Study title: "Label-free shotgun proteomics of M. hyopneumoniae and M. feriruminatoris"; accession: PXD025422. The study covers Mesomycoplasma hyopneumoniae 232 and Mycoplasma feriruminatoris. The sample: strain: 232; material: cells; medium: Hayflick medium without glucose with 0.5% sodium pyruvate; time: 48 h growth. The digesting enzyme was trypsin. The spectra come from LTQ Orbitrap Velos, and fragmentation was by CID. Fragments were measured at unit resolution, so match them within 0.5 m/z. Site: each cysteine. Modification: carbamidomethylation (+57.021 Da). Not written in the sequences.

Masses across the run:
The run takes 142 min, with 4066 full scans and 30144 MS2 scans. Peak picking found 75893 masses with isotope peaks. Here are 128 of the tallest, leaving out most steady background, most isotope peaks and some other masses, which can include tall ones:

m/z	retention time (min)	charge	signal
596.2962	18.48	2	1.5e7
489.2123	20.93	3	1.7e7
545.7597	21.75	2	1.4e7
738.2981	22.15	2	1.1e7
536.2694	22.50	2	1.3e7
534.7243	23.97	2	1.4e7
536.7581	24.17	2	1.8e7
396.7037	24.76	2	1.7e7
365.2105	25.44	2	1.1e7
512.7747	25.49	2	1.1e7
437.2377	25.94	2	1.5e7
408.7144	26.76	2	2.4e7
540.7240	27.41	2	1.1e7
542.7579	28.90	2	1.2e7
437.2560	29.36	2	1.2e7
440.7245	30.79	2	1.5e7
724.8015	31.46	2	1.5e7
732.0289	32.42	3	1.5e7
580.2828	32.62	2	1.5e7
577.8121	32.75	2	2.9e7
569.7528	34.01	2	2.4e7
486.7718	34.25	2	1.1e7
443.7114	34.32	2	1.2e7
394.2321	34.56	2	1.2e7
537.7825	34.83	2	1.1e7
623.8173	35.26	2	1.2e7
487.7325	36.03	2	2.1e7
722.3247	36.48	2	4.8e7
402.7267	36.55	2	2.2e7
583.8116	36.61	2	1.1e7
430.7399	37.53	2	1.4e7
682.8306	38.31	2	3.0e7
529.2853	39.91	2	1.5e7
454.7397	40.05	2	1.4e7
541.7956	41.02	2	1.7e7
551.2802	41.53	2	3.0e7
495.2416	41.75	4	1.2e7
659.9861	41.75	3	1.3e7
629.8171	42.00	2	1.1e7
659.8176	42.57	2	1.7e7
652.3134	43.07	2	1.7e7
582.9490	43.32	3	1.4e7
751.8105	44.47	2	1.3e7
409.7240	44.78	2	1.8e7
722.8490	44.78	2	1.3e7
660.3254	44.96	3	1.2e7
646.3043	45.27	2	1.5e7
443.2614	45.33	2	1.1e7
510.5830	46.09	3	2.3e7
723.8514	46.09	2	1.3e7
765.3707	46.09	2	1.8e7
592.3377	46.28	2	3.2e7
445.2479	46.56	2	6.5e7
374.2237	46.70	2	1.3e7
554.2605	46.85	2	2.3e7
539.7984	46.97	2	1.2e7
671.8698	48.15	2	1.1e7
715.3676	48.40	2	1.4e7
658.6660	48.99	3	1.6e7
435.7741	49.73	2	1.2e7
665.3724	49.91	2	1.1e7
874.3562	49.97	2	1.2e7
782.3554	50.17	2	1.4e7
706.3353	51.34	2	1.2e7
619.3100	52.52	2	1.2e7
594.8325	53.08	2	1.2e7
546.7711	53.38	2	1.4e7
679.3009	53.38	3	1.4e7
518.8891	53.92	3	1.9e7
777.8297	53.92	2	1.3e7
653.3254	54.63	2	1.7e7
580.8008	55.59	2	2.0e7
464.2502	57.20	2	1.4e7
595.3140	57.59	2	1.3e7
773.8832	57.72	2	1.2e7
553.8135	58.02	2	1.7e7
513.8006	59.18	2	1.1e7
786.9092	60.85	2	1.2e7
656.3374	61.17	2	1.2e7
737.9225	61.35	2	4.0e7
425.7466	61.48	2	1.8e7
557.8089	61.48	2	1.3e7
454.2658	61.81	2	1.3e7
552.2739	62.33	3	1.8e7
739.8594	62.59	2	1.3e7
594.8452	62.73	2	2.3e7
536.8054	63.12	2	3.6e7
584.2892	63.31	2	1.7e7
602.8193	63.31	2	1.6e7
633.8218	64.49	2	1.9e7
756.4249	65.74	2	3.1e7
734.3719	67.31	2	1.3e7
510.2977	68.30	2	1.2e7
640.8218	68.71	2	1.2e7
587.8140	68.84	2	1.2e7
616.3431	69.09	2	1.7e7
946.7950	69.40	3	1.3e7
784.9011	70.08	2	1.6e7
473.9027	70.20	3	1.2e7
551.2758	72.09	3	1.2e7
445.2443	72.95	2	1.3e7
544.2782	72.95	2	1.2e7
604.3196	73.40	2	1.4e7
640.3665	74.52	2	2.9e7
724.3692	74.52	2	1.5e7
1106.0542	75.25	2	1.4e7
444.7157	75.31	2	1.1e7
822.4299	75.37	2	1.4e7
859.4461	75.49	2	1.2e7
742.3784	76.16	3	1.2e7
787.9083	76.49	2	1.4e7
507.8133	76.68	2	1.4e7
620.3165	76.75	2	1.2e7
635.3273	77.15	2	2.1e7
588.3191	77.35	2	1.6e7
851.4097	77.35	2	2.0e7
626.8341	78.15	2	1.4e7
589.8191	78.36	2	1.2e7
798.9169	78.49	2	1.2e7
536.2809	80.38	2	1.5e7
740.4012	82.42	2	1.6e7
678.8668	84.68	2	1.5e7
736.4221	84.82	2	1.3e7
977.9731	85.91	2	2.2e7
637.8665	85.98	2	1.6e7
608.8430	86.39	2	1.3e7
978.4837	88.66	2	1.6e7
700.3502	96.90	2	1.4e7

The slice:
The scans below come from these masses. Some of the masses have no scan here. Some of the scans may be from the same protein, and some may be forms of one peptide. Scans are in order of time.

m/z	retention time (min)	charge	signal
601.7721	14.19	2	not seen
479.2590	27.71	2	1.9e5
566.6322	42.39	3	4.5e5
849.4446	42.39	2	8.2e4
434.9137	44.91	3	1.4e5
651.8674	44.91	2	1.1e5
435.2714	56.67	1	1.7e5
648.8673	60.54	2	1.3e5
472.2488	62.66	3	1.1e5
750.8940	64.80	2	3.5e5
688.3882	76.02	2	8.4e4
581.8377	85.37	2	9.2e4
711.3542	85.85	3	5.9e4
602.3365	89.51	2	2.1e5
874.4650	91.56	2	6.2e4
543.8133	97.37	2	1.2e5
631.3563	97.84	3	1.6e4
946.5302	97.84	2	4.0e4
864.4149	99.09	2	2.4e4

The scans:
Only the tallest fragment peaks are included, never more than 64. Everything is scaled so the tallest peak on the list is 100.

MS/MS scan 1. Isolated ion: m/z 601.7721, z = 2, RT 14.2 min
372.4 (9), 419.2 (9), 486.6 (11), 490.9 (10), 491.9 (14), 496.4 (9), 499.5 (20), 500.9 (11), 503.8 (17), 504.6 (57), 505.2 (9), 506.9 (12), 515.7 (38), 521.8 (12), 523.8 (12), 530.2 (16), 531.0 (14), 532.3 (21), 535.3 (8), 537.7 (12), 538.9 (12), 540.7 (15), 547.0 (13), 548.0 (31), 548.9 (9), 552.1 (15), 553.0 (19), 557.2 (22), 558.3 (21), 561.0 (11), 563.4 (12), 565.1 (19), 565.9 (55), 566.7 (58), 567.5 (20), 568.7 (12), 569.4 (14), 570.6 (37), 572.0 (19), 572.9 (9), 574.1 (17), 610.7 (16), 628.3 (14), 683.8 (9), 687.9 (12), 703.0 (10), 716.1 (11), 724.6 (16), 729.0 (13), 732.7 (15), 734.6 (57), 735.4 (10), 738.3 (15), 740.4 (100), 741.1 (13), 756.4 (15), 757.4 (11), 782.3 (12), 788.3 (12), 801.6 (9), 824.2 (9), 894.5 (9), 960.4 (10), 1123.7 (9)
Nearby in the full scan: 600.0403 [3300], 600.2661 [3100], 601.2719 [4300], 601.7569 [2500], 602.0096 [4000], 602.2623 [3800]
Identified fragments: none
Suggested sequence: not identified

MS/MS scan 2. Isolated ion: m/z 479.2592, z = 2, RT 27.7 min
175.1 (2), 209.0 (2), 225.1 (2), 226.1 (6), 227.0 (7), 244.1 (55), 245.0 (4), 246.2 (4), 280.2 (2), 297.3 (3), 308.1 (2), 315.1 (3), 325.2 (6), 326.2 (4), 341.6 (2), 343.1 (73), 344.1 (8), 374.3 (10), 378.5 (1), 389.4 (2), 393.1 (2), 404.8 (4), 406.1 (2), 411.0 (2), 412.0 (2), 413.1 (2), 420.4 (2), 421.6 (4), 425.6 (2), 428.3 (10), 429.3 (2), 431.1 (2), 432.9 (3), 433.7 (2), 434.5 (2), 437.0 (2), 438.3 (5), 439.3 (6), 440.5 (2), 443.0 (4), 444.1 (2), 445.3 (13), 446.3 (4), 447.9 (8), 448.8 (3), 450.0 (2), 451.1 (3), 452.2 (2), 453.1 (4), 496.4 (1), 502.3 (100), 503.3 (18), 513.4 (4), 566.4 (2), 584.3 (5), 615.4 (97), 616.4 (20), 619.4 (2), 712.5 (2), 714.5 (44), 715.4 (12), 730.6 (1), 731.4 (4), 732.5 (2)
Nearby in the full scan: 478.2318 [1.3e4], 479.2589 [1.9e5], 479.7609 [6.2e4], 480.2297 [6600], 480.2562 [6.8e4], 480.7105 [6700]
Identified fragments:
| m/z | ion |
|---|---|
| 226.1 | b2-H2O |
| 227.0 | b2-NH3 |
| 244.1 | b2 |
| 246.2 | y2 |
| 325.2 | b3-H2O |
| 343.1 | b3 |
| 374.3 | y3 |
| 428.3 | a4 or y4-NH3 |
| 438.3 | b4-H2O |
| 439.3 | b4-NH3 |
| 440.5 | b4-NH3 13C |
| 445.3 | y4 |
| 446.3 | y4 13C |
| 502.3 | y5 |
| 503.3 | y5 13C |
| 513.4 | b5 |
| 584.3 | b6 |
| 615.4 | y6 |
| 616.4 | y6 13C |
| 712.5 | b7 |
| 714.5 | y7 |
| 715.4 | y7 13C |
Suggested sequence: DQVIGAQAR
Probability correct: 0.99
Could also be: -

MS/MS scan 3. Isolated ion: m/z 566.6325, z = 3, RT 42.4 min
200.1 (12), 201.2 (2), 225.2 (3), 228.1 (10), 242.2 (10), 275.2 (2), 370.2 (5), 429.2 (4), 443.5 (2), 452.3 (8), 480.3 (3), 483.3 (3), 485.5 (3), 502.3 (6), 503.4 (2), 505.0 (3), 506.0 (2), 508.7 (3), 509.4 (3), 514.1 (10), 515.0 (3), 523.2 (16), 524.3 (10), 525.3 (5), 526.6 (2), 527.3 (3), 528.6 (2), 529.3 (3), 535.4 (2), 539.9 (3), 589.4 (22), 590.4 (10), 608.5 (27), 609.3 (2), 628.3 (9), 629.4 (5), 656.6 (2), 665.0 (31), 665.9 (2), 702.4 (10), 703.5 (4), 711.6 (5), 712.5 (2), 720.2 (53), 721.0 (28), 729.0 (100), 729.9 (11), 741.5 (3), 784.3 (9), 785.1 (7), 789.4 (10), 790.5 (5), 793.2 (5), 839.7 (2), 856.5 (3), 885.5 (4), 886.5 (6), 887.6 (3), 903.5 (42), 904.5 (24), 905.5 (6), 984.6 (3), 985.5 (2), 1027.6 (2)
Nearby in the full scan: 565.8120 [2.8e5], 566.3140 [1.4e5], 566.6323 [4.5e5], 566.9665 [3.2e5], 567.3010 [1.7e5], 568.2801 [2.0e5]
Identified fragments:
| m/z | ion |
|---|---|
| 225.2 | b2-NH3 |
| 228.1 | y2-H2O |
| 242.2 | b2 |
| 370.2 | b3 |
| 452.3 | y4-H2O |
| 483.3 | b4 |
| 509.4 | y5-H2O |
| 514.1 | y10(2+) |
| 527.3 | y5 |
| 608.5 | y12(2+) |
| 628.3 | y6 |
| 665.0 | y13(2+) |
| 729.0 | y14(2+) |
| 741.5 | y7 |
| 856.5 | y8 |
| 1027.6 | y10 |
Suggested sequence: IQQITSGNDITGHSVK
Probability correct: 0.99
Could also be: -

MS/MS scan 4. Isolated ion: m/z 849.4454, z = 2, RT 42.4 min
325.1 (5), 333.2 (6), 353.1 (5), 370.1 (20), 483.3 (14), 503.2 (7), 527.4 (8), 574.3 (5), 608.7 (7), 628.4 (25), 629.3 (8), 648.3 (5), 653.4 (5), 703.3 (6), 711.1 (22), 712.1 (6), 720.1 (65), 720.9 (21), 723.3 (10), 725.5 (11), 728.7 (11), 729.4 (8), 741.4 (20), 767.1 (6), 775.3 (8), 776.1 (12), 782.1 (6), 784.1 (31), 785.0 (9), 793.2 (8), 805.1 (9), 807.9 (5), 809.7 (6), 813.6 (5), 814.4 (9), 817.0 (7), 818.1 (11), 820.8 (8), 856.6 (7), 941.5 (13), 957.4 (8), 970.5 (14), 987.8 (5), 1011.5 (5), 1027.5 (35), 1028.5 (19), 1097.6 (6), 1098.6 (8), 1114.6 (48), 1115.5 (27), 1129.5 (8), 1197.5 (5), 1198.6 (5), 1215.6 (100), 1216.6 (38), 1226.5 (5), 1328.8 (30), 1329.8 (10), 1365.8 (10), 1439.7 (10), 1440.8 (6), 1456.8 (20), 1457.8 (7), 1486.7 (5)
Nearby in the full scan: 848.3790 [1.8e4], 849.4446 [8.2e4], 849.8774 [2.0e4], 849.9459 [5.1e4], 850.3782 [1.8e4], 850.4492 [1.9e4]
The same neutral mass as scan 3, in a different charge state and at about the same time. Shared peaks include that scan's b3, b4, y5, y6, y7, y8, y10 and y14(2+).
Identified fragments:
| m/z | ion |
|---|---|
| 333.2 | y3 |
| 353.1 | b3-NH3 |
| 370.1 | b3 |
| 483.3 | b4 |
| 527.4 | y5 |
| 628.4 | y6 |
| 629.3 | y6 13C |
| 653.4 | b6-H2O |
| 720.1 | y14-H2O(2+) |
| 728.7 | y14(2+) |
| 741.4 | y7 |
| 784.1 | y15-H2O(2+) |
| 793.2 | y15(2+) |
| 814.4 | a8 |
| 856.6 | y8 |
| 957.4 | b9 |
| 970.5 | y9 |
| 1027.5 | y10 |
| 1028.5 | y10 13C |
| 1097.6 | y11-NH3 |
| 1114.6 | y11 |
| 1115.5 | y11 13C |
| 1197.5 | y12-H2O |
| 1215.6 | y12 |
| 1216.6 | y12 13C |
| 1328.8 | y13 |
| 1329.8 | y13 13C |
| 1365.8 | b13 |
| 1439.7 | y14-NH3 |
| 1440.8 | y14-NH3 13C |
| 1456.8 | y14 |
| 1457.8 | y14 13C |
Suggested sequence: IQQITSGNDITGHSVK
Probability correct: 0.99
Could also be: -

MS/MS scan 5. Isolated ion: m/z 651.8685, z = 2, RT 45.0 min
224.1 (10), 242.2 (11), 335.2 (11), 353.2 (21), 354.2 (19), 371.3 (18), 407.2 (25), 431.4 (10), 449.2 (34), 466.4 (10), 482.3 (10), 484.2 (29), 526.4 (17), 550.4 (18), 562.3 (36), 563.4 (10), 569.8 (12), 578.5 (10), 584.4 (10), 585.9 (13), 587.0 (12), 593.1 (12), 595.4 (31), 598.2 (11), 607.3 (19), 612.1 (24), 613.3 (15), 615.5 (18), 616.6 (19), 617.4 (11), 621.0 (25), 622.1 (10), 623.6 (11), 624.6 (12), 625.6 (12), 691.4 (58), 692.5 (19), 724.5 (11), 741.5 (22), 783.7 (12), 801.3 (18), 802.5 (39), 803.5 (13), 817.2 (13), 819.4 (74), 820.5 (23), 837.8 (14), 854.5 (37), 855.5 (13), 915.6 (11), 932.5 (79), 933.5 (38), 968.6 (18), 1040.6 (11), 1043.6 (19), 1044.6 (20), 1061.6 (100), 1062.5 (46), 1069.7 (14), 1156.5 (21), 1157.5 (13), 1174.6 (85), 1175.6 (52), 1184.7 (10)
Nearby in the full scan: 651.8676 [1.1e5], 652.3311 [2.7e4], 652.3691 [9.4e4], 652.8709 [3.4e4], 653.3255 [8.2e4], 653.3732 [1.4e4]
Identified fragments:
| m/z | ion |
|---|---|
| 224.1 | b2-H2O |
| 242.2 | b2 |
| 335.2 | y3 |
| 353.2 | b3-H2O |
| 371.3 | b3 |
| 449.2 | y4 |
| 484.2 | b4 |
| 562.3 | y5 |
| 563.4 | y5 13C |
| 584.4 | a5 |
| 595.4 | b5-NH3 |
| 691.4 | y6 |
| 692.5 | y6 13C |
| 724.5 | b6-NH3 |
| 741.5 | b6 |
| 819.4 | y7 |
| 820.5 | y7 13C |
| 854.5 | b7 |
| 855.5 | b7 13C |
| 932.5 | y8 |
| 933.5 | y8 13C |
| 968.6 | b8 |
| 1044.6 | y9-NH3 |
| 1061.6 | y9 |
| 1062.5 | y9 13C |
| 1069.7 | b9 |
| 1174.6 | y10 |
| 1175.6 | y10 13C |
Suggested sequence: KLEIQEINTSK
Probability correct: 0.99
Could also be: -

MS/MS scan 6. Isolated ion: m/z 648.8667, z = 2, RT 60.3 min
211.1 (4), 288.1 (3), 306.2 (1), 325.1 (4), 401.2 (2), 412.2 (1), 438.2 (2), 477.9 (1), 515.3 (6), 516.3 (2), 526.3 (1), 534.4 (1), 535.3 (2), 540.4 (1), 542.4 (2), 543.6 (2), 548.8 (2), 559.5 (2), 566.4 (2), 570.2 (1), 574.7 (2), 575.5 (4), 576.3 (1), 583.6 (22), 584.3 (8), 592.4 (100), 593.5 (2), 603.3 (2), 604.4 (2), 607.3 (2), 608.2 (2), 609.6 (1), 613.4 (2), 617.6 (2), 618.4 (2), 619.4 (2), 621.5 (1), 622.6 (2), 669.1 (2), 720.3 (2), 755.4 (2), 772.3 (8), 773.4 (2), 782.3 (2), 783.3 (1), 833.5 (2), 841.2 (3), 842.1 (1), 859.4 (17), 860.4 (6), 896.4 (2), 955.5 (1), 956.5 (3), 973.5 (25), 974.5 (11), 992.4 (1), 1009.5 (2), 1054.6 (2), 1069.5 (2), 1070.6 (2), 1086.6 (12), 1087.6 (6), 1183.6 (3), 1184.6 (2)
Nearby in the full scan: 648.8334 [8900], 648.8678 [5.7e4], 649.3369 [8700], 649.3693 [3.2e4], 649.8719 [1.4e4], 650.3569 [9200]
Identified fragments:
| m/z | ion |
|---|---|
| 211.1 | b2 |
| 288.1 | y2 |
| 438.2 | b4 |
| 515.3 | y4 |
| 516.3 | y4 13C |
| 583.6 | y10-H2O(2+) |
| 592.4 | y10(2+) |
| 772.3 | y6 |
| 773.4 | y6 13C |
| 859.4 | y7 |
| 860.4 | y7 13C |
| 956.5 | y8-NH3 |
| 973.5 | y8 |
| 974.5 | y8 13C |
| 1069.5 | y9-NH3 |
| 1070.6 | y9-NH3 13C |
| 1086.6 | y9 |
| 1087.6 | y9 13C |
| 1183.6 | y10 |
| 1184.6 | y10 13C |
Suggested sequence: IPLNSQENILR
Probability correct: 0.99
Could also be: -

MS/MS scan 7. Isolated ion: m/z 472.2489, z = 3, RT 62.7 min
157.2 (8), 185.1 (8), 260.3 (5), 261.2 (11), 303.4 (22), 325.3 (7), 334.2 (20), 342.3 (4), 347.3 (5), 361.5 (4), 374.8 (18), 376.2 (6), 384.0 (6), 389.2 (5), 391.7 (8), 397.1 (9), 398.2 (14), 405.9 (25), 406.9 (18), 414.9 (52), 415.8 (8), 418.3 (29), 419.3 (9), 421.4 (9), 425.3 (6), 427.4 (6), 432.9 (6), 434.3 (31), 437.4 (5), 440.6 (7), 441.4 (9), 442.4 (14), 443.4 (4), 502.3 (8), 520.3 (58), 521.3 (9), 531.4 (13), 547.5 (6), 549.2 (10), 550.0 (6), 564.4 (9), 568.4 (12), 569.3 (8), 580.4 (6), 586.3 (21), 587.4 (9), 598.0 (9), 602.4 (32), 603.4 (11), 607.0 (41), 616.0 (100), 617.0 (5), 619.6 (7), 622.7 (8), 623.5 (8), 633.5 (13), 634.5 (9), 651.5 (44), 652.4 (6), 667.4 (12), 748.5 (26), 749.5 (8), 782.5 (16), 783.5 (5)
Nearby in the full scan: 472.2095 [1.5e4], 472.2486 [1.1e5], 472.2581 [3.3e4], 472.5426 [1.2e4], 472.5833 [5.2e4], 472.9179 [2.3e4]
Identified fragments:
| m/z | ion |
|---|---|
| 157.2 | a2 |
| 261.2 | y2 |
| 334.2 | y6(2+) |
| 374.8 | b7(2+) |
| 376.2 | y3 |
| 391.7 | y7(2+) |
| 421.4 | b4 |
| 520.3 | y5 |
| 521.3 | y5 13C |
| 607.0 | y11-H2O(2+) |
| 616.0 | y11(2+) |
| 633.5 | b6 |
| 667.4 | y6 |
| 748.5 | b7 |
| 749.5 | b7 13C |
| 782.5 | y7 |
| 783.5 | y7 13C |
Suggested sequence: AIVHVIDFGSDNK
Probability correct: 0.99
Could also be: -

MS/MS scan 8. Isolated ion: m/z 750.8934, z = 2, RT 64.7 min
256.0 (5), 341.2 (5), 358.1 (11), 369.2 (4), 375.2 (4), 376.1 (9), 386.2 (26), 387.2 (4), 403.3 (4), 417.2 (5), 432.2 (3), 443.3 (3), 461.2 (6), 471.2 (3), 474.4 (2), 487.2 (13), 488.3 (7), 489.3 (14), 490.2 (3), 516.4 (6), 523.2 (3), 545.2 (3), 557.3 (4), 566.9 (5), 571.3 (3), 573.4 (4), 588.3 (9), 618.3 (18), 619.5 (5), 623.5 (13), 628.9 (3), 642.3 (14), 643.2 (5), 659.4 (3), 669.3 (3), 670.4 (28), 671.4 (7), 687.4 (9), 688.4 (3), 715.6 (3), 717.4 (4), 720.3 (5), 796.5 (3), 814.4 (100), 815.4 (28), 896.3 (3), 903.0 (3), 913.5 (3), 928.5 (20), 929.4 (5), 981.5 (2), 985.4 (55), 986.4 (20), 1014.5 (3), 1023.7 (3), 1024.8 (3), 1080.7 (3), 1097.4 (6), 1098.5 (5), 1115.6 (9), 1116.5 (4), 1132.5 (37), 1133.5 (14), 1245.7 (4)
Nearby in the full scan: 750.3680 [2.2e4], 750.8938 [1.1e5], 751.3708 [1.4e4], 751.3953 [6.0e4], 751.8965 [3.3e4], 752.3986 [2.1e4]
Identified fragments:
| m/z | ion |
|---|---|
| 256.0 | b3 |
| 341.2 | a4 |
| 386.2 | y4 |
| 387.2 | y4 13C |
| 487.2 | y5 |
| 516.4 | b5 |
| 566.9 | y11(2+) |
| 571.3 | y6-NH3 |
| 573.4 | b6 |
| 588.3 | y6 |
| 623.5 | y12(2+) |
| 669.3 | b7-H2O |
| 670.4 | b7-NH3 |
| 671.4 | b7-NH3 13C |
| 687.4 | b7 |
| 688.4 | b7 13C |
| 717.4 | y7 |
| 814.4 | y8 |
| 815.4 | y8 13C |
| 913.5 | b9 |
| 928.5 | y9 |
| 929.4 | y9 13C |
| 985.4 | y10 |
| 986.4 | y10 13C |
| 1014.5 | b10 |
| 1115.6 | b11 |
| 1116.5 | b11 13C |
| 1132.5 | y11 |
| 1133.5 | y11 13C |
| 1245.7 | y12 |
Suggested sequence: VGVIFGNPETTPGGR
Probability correct: 0.99
Could also be: -

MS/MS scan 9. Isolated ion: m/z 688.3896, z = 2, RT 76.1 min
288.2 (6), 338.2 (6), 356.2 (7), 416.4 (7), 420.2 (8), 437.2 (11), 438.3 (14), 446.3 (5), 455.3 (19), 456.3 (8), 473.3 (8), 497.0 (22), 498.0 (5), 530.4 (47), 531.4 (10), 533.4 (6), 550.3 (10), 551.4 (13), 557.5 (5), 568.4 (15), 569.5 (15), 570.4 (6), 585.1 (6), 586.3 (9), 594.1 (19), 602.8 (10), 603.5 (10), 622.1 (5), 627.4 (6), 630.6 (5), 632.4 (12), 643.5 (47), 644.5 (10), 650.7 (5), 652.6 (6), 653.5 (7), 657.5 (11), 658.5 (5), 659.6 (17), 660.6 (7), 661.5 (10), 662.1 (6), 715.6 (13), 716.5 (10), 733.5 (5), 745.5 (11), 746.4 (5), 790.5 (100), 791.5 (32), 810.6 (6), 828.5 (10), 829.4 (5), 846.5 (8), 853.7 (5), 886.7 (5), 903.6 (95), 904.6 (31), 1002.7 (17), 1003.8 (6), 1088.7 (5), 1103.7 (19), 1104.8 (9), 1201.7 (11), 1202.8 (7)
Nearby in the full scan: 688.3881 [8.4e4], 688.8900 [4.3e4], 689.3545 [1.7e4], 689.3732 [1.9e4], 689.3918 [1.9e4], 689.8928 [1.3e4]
Identified fragments:
| m/z | ion |
|---|---|
| 288.2 | y2 |
| 356.2 | b4-H2O |
| 416.4 | y3 |
| 455.3 | b5-H2O |
| 473.3 | b5 |
| 530.4 | y4 |
| 531.4 | y4 13C |
| 568.4 | b6-H2O |
| 569.5 | b6-NH3 |
| 570.4 | b6-NH3 13C |
| 586.3 | b6 |
| 594.1 | y10-H2O(2+) |
| 643.5 | y5 |
| 644.5 | y5 13C |
| 733.5 | b7 |
| 790.5 | y6 |
| 791.5 | y6 13C |
| 828.5 | b8-H2O |
| 846.5 | b8 |
| 903.6 | y7 |
| 904.6 | y7 13C |
| 1002.7 | y8 |
| 1003.8 | y8 13C |
| 1088.7 | b10 |
| 1103.7 | y9 |
| 1104.8 | y9 13C |
| 1201.7 | b11 |
| 1202.8 | b11 13C |
Suggested sequence: NGTTVIFINQIR
Probability correct: 0.99
Could also be: -

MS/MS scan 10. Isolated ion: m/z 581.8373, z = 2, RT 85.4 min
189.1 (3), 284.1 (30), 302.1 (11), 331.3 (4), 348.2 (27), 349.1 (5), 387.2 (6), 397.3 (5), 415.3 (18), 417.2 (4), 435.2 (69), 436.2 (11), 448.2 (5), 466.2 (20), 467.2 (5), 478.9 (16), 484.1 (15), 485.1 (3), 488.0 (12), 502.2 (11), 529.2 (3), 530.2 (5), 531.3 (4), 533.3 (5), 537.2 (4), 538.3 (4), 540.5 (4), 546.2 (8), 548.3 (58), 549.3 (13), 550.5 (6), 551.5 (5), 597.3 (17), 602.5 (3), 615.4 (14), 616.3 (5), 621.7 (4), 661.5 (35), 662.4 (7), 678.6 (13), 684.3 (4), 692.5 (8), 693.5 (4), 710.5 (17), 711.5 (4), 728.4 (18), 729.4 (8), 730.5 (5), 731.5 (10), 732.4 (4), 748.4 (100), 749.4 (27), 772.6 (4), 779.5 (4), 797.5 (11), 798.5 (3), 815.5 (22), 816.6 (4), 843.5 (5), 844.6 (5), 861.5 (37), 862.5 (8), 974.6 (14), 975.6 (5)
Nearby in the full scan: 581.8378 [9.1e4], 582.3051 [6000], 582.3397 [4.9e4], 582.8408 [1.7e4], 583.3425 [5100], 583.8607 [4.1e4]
Identified fragments:
| m/z | ion |
|---|---|
| 189.1 | b2 |
| 284.1 | b3-H2O |
| 302.1 | b3 |
| 348.2 | y3 |
| 387.2 | a4 |
| 397.3 | b4-H2O |
| 415.3 | b4 |
| 417.2 | y4-H2O |
| 435.2 | y4 |
| 436.2 | y4 13C |
| 478.9 | y9-H2O(2+) |
| 488.0 | y9(2+) |
| 502.2 | b5 |
| 530.2 | y5-H2O |
| 548.3 | y5 |
| 549.3 | y5 13C |
| 597.3 | b6-H2O |
| 615.4 | b6 |
| 616.3 | b6 13C |
| 661.5 | y6 |
| 662.4 | y6 13C |
| 710.5 | b7-H2O |
| 711.5 | b7-H2O 13C |
| 728.4 | b7 |
| 729.4 | b7 13C |
| 731.5 | y7-NH3 |
| 732.4 | y7-NH3 13C |
| 748.4 | y7 |
| 749.4 | y7 13C |
| 797.5 | b8-H2O |
| 798.5 | b8-H2O 13C |
| 815.5 | b8 |
| 816.6 | b8 13C |
| 843.5 | y8-H2O |
| 861.5 | y8 |
| 862.5 | y8 13C |
| 974.6 | y9 |
| 975.6 | y9 13C |
Suggested sequence: STLLSLISNSK
Probability correct: 0.99
Could also be: -

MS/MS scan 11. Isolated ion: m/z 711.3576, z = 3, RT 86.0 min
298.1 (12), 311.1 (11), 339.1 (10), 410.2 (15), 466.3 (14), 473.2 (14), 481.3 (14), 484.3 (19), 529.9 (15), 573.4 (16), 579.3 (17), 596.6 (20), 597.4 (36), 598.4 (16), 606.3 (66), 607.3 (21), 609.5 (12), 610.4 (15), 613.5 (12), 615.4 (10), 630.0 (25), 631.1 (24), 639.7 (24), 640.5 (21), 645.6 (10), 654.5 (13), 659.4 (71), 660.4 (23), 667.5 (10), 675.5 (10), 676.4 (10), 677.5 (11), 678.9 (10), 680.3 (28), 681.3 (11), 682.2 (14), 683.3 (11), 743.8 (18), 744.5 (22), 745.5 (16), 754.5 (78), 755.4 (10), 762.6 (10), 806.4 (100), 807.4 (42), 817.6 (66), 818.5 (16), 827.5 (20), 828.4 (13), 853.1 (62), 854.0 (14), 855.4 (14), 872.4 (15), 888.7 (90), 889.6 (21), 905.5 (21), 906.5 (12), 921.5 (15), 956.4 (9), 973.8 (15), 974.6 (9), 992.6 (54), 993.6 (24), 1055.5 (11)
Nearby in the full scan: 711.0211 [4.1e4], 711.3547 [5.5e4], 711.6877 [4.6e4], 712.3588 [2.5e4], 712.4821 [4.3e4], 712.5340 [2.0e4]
Identified fragments:
| m/z | ion |
|---|---|
| 339.1 | b4-NH3 |
| 410.2 | b5-NH3 |
| 481.3 | b6-NH3 |
| 529.9 | y9(2+) |
| 606.3 | y5 |
| 607.3 | y5 13C |
| 630.0 | y11(2+) |
| 743.8 | y13(2+) |
| 754.5 | b15-H2O(2+) |
| 817.6 | y14(2+) |
| 853.1 | y15(2+) |
| 855.4 | b9-H2O |
| 888.7 | y16(2+) |
| 921.5 | y8 |
| 973.8 | y18(2+) |
Suggested sequence: QGGIAAFIDAEHSIDPQYAK as its M+1 isotope
Probability correct: 0.99
Could also be: -

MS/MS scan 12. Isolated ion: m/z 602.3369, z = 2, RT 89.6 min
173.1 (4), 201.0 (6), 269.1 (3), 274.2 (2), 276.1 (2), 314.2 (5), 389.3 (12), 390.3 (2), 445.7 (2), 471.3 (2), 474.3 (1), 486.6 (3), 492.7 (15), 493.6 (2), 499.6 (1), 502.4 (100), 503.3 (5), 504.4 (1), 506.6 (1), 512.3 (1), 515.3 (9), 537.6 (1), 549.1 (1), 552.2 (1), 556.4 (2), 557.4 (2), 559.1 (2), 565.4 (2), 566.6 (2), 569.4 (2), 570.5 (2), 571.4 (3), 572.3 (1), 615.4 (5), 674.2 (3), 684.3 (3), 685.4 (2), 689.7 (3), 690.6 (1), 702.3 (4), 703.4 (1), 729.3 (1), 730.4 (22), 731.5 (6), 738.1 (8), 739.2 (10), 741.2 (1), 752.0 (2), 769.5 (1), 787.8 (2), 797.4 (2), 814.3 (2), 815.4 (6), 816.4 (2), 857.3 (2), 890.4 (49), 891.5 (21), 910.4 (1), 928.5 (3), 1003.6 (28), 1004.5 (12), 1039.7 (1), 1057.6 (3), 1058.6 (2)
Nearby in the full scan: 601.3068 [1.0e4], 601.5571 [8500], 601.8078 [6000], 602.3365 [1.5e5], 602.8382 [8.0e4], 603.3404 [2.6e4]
Identified fragments:
| m/z | ion |
|---|---|
| 173.1 | a2 |
| 201.0 | b2 |
| 276.1 | y2 |
| 314.2 | b3 |
| 389.3 | y3 |
| 390.3 | y3 13C |
| 502.4 | y4 or y8(2+) |
| 571.4 | b5-H2O |
| 572.3 | b5-H2O 13C |
| 615.4 | y5 |
| 684.3 | b6-H2O |
| 685.4 | b6-H2O 13C |
| 702.3 | b6 |
| 703.4 | b6 13C |
| 730.4 | y6 |
| 731.5 | y6 13C |
| 797.4 | b7-H2O |
| 815.4 | b7 |
| 816.4 | b7 13C |
| 890.4 | y7 |
| 891.5 | y7 13C |
| 928.5 | b8 |
| 1003.6 | y8 |
| 1004.5 | y8 13C |
| 1057.6 | b9 |
| 1058.6 | b9 13C |
Suggested sequence: SLICDIILEK
Probability correct: 0.99
Could also be: -

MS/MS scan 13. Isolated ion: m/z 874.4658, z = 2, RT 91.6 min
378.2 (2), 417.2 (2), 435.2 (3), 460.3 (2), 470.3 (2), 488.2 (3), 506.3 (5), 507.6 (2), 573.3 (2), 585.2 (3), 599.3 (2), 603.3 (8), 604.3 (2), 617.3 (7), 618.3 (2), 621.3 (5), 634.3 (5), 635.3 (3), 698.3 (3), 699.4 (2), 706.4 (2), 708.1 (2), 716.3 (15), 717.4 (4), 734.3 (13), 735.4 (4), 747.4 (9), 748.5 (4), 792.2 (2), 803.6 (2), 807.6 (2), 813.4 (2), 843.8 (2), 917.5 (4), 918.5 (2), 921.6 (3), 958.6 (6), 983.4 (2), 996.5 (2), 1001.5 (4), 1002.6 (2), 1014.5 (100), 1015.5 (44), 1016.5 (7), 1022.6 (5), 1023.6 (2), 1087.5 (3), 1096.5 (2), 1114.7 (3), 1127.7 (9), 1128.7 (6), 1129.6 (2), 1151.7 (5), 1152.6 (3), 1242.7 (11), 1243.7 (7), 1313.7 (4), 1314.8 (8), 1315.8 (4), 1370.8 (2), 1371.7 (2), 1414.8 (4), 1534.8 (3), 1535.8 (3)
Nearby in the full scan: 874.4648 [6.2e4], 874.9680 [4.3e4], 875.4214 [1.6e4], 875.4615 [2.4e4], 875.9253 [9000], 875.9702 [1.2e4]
Identified fragments:
| m/z | ion |
|---|---|
| 378.2 | y4 |
| 417.2 | b4-H2O |
| 435.2 | b4 |
| 603.3 | b6-H2O |
| 617.3 | y7-NH3 |
| 618.3 | y7-NH3 13C |
| 621.3 | b6 |
| 634.3 | y7 |
| 635.3 | y7 13C |
| 706.4 | a7 |
| 716.3 | b7-H2O |
| 717.4 | b7-H2O 13C |
| 734.3 | b7 |
| 735.4 | b7 13C |
| 747.4 | y8 |
| 748.5 | y8 13C |
| 813.4 | b8-H2O |
| 917.5 | y10 |
| 918.5 | y10 13C |
| 983.4 | b10-H2O |
| 996.5 | y11-H2O |
| 1001.5 | b10 |
| 1002.6 | b10 13C |
| 1014.5 | y11 |
| 1015.5 | y11 13C |
| 1096.5 | b11-H2O |
| 1114.7 | b11 |
| 1127.7 | y12 |
| 1128.7 | y12 13C |
| 1242.7 | y13 or b12 |
| 1313.7 | y14 |
| 1370.8 | b14 |
| 1371.7 | b14 13C |
| 1414.8 | y15 |
Suggested sequence: SFVTADLPGLIQGASSGK
Probability correct: 0.99
Could also be: -

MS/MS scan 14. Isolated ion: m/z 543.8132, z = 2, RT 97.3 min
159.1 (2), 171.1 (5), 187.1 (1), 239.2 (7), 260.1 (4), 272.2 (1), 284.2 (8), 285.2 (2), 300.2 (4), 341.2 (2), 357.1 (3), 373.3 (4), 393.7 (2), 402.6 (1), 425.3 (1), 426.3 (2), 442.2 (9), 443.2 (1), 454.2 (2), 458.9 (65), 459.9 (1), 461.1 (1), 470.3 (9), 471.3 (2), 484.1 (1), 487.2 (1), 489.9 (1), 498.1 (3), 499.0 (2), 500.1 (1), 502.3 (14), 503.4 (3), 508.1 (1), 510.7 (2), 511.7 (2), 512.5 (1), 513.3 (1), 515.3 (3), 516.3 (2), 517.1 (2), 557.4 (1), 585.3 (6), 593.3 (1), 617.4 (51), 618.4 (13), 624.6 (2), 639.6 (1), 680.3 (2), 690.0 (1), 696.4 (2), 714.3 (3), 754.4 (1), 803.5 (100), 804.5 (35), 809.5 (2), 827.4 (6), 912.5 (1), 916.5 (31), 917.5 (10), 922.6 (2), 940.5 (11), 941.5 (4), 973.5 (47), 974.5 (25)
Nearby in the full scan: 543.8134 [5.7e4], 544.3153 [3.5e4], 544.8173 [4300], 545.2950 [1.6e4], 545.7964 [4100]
Identified fragments:
| m/z | ion |
|---|---|
| 171.1 | b2 |
| 260.1 | y2 |
| 284.2 | b3 |
| 300.2 | y5-H2O(2+) |
| 373.3 | y3 |
| 442.2 | a4 |
| 458.9 | y7(2+) |
| 470.3 | b4 |
| 471.3 | b4 13C |
| 502.3 | y4 |
| 503.4 | y4 13C |
| 585.3 | b5 |
| 617.4 | y5 |
| 618.4 | y5 13C |
| 696.4 | b6-H2O |
| 714.3 | b6 |
| 803.5 | y6 |
| 804.5 | y6 13C |
| 827.4 | b7 |
| 916.5 | y7 |
| 917.5 | y7 13C |
| 940.5 | b8 |
| 941.5 | b8 13C |
| 973.5 | y8 |
| 974.5 | y8 13C |
Suggested sequence: IGLWDELIK
Probability correct: 0.99
Could also be: -

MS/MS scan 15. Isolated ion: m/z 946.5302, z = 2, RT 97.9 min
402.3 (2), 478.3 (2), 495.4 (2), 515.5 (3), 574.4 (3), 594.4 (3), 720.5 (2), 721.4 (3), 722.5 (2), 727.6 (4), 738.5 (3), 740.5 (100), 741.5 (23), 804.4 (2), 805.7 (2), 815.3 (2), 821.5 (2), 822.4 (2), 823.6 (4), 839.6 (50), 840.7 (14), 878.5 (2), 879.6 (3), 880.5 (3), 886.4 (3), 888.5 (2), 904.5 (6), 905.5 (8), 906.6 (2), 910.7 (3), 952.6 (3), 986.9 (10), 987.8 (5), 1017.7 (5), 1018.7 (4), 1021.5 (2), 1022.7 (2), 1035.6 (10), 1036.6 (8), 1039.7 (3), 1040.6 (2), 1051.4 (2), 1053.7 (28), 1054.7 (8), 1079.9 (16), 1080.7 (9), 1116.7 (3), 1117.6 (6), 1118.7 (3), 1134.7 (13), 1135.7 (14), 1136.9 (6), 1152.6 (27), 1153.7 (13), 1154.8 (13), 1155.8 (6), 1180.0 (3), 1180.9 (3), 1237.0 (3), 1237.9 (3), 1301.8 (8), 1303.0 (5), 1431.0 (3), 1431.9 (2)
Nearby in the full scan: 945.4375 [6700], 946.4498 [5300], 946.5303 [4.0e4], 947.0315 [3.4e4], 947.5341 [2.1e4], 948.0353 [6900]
Identified fragments:
| m/z | ion |
|---|---|
| 402.3 | y4 |
| 515.5 | y5 |
| 574.4 | b5-NH3 |
| 720.5 | b6-H2O |
| 721.4 | b6-NH3 |
| 738.5 | b6 |
| 740.5 | y7 |
| 741.5 | y7 13C |
| 839.6 | y8 |
| 840.7 | y8 13C |
| 952.6 | y9 |
| 1035.6 | b9-H2O or y10-H2O |
| 1053.7 | y10 or b9 |
| 1134.7 | b10-H2O |
| 1135.7 | b10-NH3 |
| 1152.6 | b10 |
| 1153.7 | b10 13C |
| 1154.8 | y11 |
| 1155.8 | y11 13C |
| 1301.8 | y12 |
| 1303.0 | y12 13C |
| 1431.0 | y13 |
| 1431.9 | y13 13C |
Suggested sequence: IANYEFTTLVPQLGVVK
Probability correct: 0.99
Could also be: -

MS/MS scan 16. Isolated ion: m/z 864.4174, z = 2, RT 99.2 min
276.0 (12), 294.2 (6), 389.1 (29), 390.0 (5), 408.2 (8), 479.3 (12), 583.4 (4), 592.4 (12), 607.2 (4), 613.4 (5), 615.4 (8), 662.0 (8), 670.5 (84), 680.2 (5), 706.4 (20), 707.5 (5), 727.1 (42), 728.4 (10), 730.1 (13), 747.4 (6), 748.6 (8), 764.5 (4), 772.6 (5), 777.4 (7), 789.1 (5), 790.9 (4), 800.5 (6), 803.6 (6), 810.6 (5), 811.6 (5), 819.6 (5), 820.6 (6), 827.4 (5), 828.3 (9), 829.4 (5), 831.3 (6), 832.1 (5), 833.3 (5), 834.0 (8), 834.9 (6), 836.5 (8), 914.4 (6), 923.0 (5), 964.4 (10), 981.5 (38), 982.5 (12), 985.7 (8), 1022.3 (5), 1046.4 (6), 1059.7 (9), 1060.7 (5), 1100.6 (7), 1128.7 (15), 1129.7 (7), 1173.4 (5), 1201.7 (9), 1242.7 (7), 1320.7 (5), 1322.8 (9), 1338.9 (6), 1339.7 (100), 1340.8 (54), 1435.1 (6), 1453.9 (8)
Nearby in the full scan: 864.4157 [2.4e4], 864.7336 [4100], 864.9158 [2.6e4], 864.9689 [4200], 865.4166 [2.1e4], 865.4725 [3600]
Identified fragments:
| m/z | ion |
|---|---|
| 276.0 | b2 |
| 294.2 | y2 |
| 389.1 | b3 |
| 390.0 | b3 13C |
| 408.2 | y3 |
| 479.3 | y4 |
| 592.4 | y5 |
| 670.5 | y11(2+) |
| 706.4 | y6 |
| 707.5 | y6 13C |
| 727.1 | y12(2+) |
| 747.4 | b6 |
| 836.5 | y7-NH3 |
| 981.5 | y8 |
| 982.5 | y8 13C |
| 1022.3 | b8 |
| 1128.7 | y9 |
| 1129.7 | y9 13C |
| 1242.7 | y10 |
| 1320.7 | b11 |
| 1339.7 | y11 |
| 1340.8 | y11 13C |
Suggested sequence: CDLPNFQFNLANFK
Probability correct: 0.99
Could also be: -

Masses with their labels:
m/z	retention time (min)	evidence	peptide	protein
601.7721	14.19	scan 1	unlabelled	-
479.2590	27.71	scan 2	DQVIGAQAR	recA
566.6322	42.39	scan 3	IQQITSGNDITGHSVK	recA
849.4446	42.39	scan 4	IQQITSGNDITGHSVK	recA
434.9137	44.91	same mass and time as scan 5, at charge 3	KLEIQEINTSK	obg
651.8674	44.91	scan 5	KLEIQEINTSK	obg
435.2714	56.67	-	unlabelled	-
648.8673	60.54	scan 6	IPLNSQENILR	obg
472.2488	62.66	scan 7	AIVHVIDFGSDNK	obg
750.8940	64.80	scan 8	VGVIFGNPETTPGGR	recA
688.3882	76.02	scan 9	NGTTVIFINQIR	recA
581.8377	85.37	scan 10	STLLSLISNSK	obg
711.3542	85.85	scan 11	QGGIAAFIDAEHSIDPQYAK as its M+1 isotope	recA
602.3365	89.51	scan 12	SLICDIILEK	obg
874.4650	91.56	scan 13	SFVTADLPGLIQGASSGK	obg
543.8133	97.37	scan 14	IGLWDELIK	obg
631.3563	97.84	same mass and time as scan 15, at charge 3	IANYEFTTLVPQLGVVK	obg
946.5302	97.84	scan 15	IANYEFTTLVPQLGVVK	obg
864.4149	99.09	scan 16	CDLPNFQFNLANFK	obg

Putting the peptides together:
- Scans 2, 3, 4, 8, 9 and 11: 5 peptides of Protein RecA (recA, Q602A9, Mesomycoplasma hyopneumoniae). These scans cover residues 86-105, 161-169, 185-196, 199-213 and 228-243 of its 337 residues.
- Scans 5, 6, 7, 10, 12, 13, 14, 15 and 16: 9 peptides of GTPase Obg (obg, Q602A7, Mesomycoplasma hyopneumoniae). These scans cover residues 101-110, 170-180, 183-199, 204-221, 236-248, 280-293, 331-341, 374-384 and 392-400 of its 419 residues.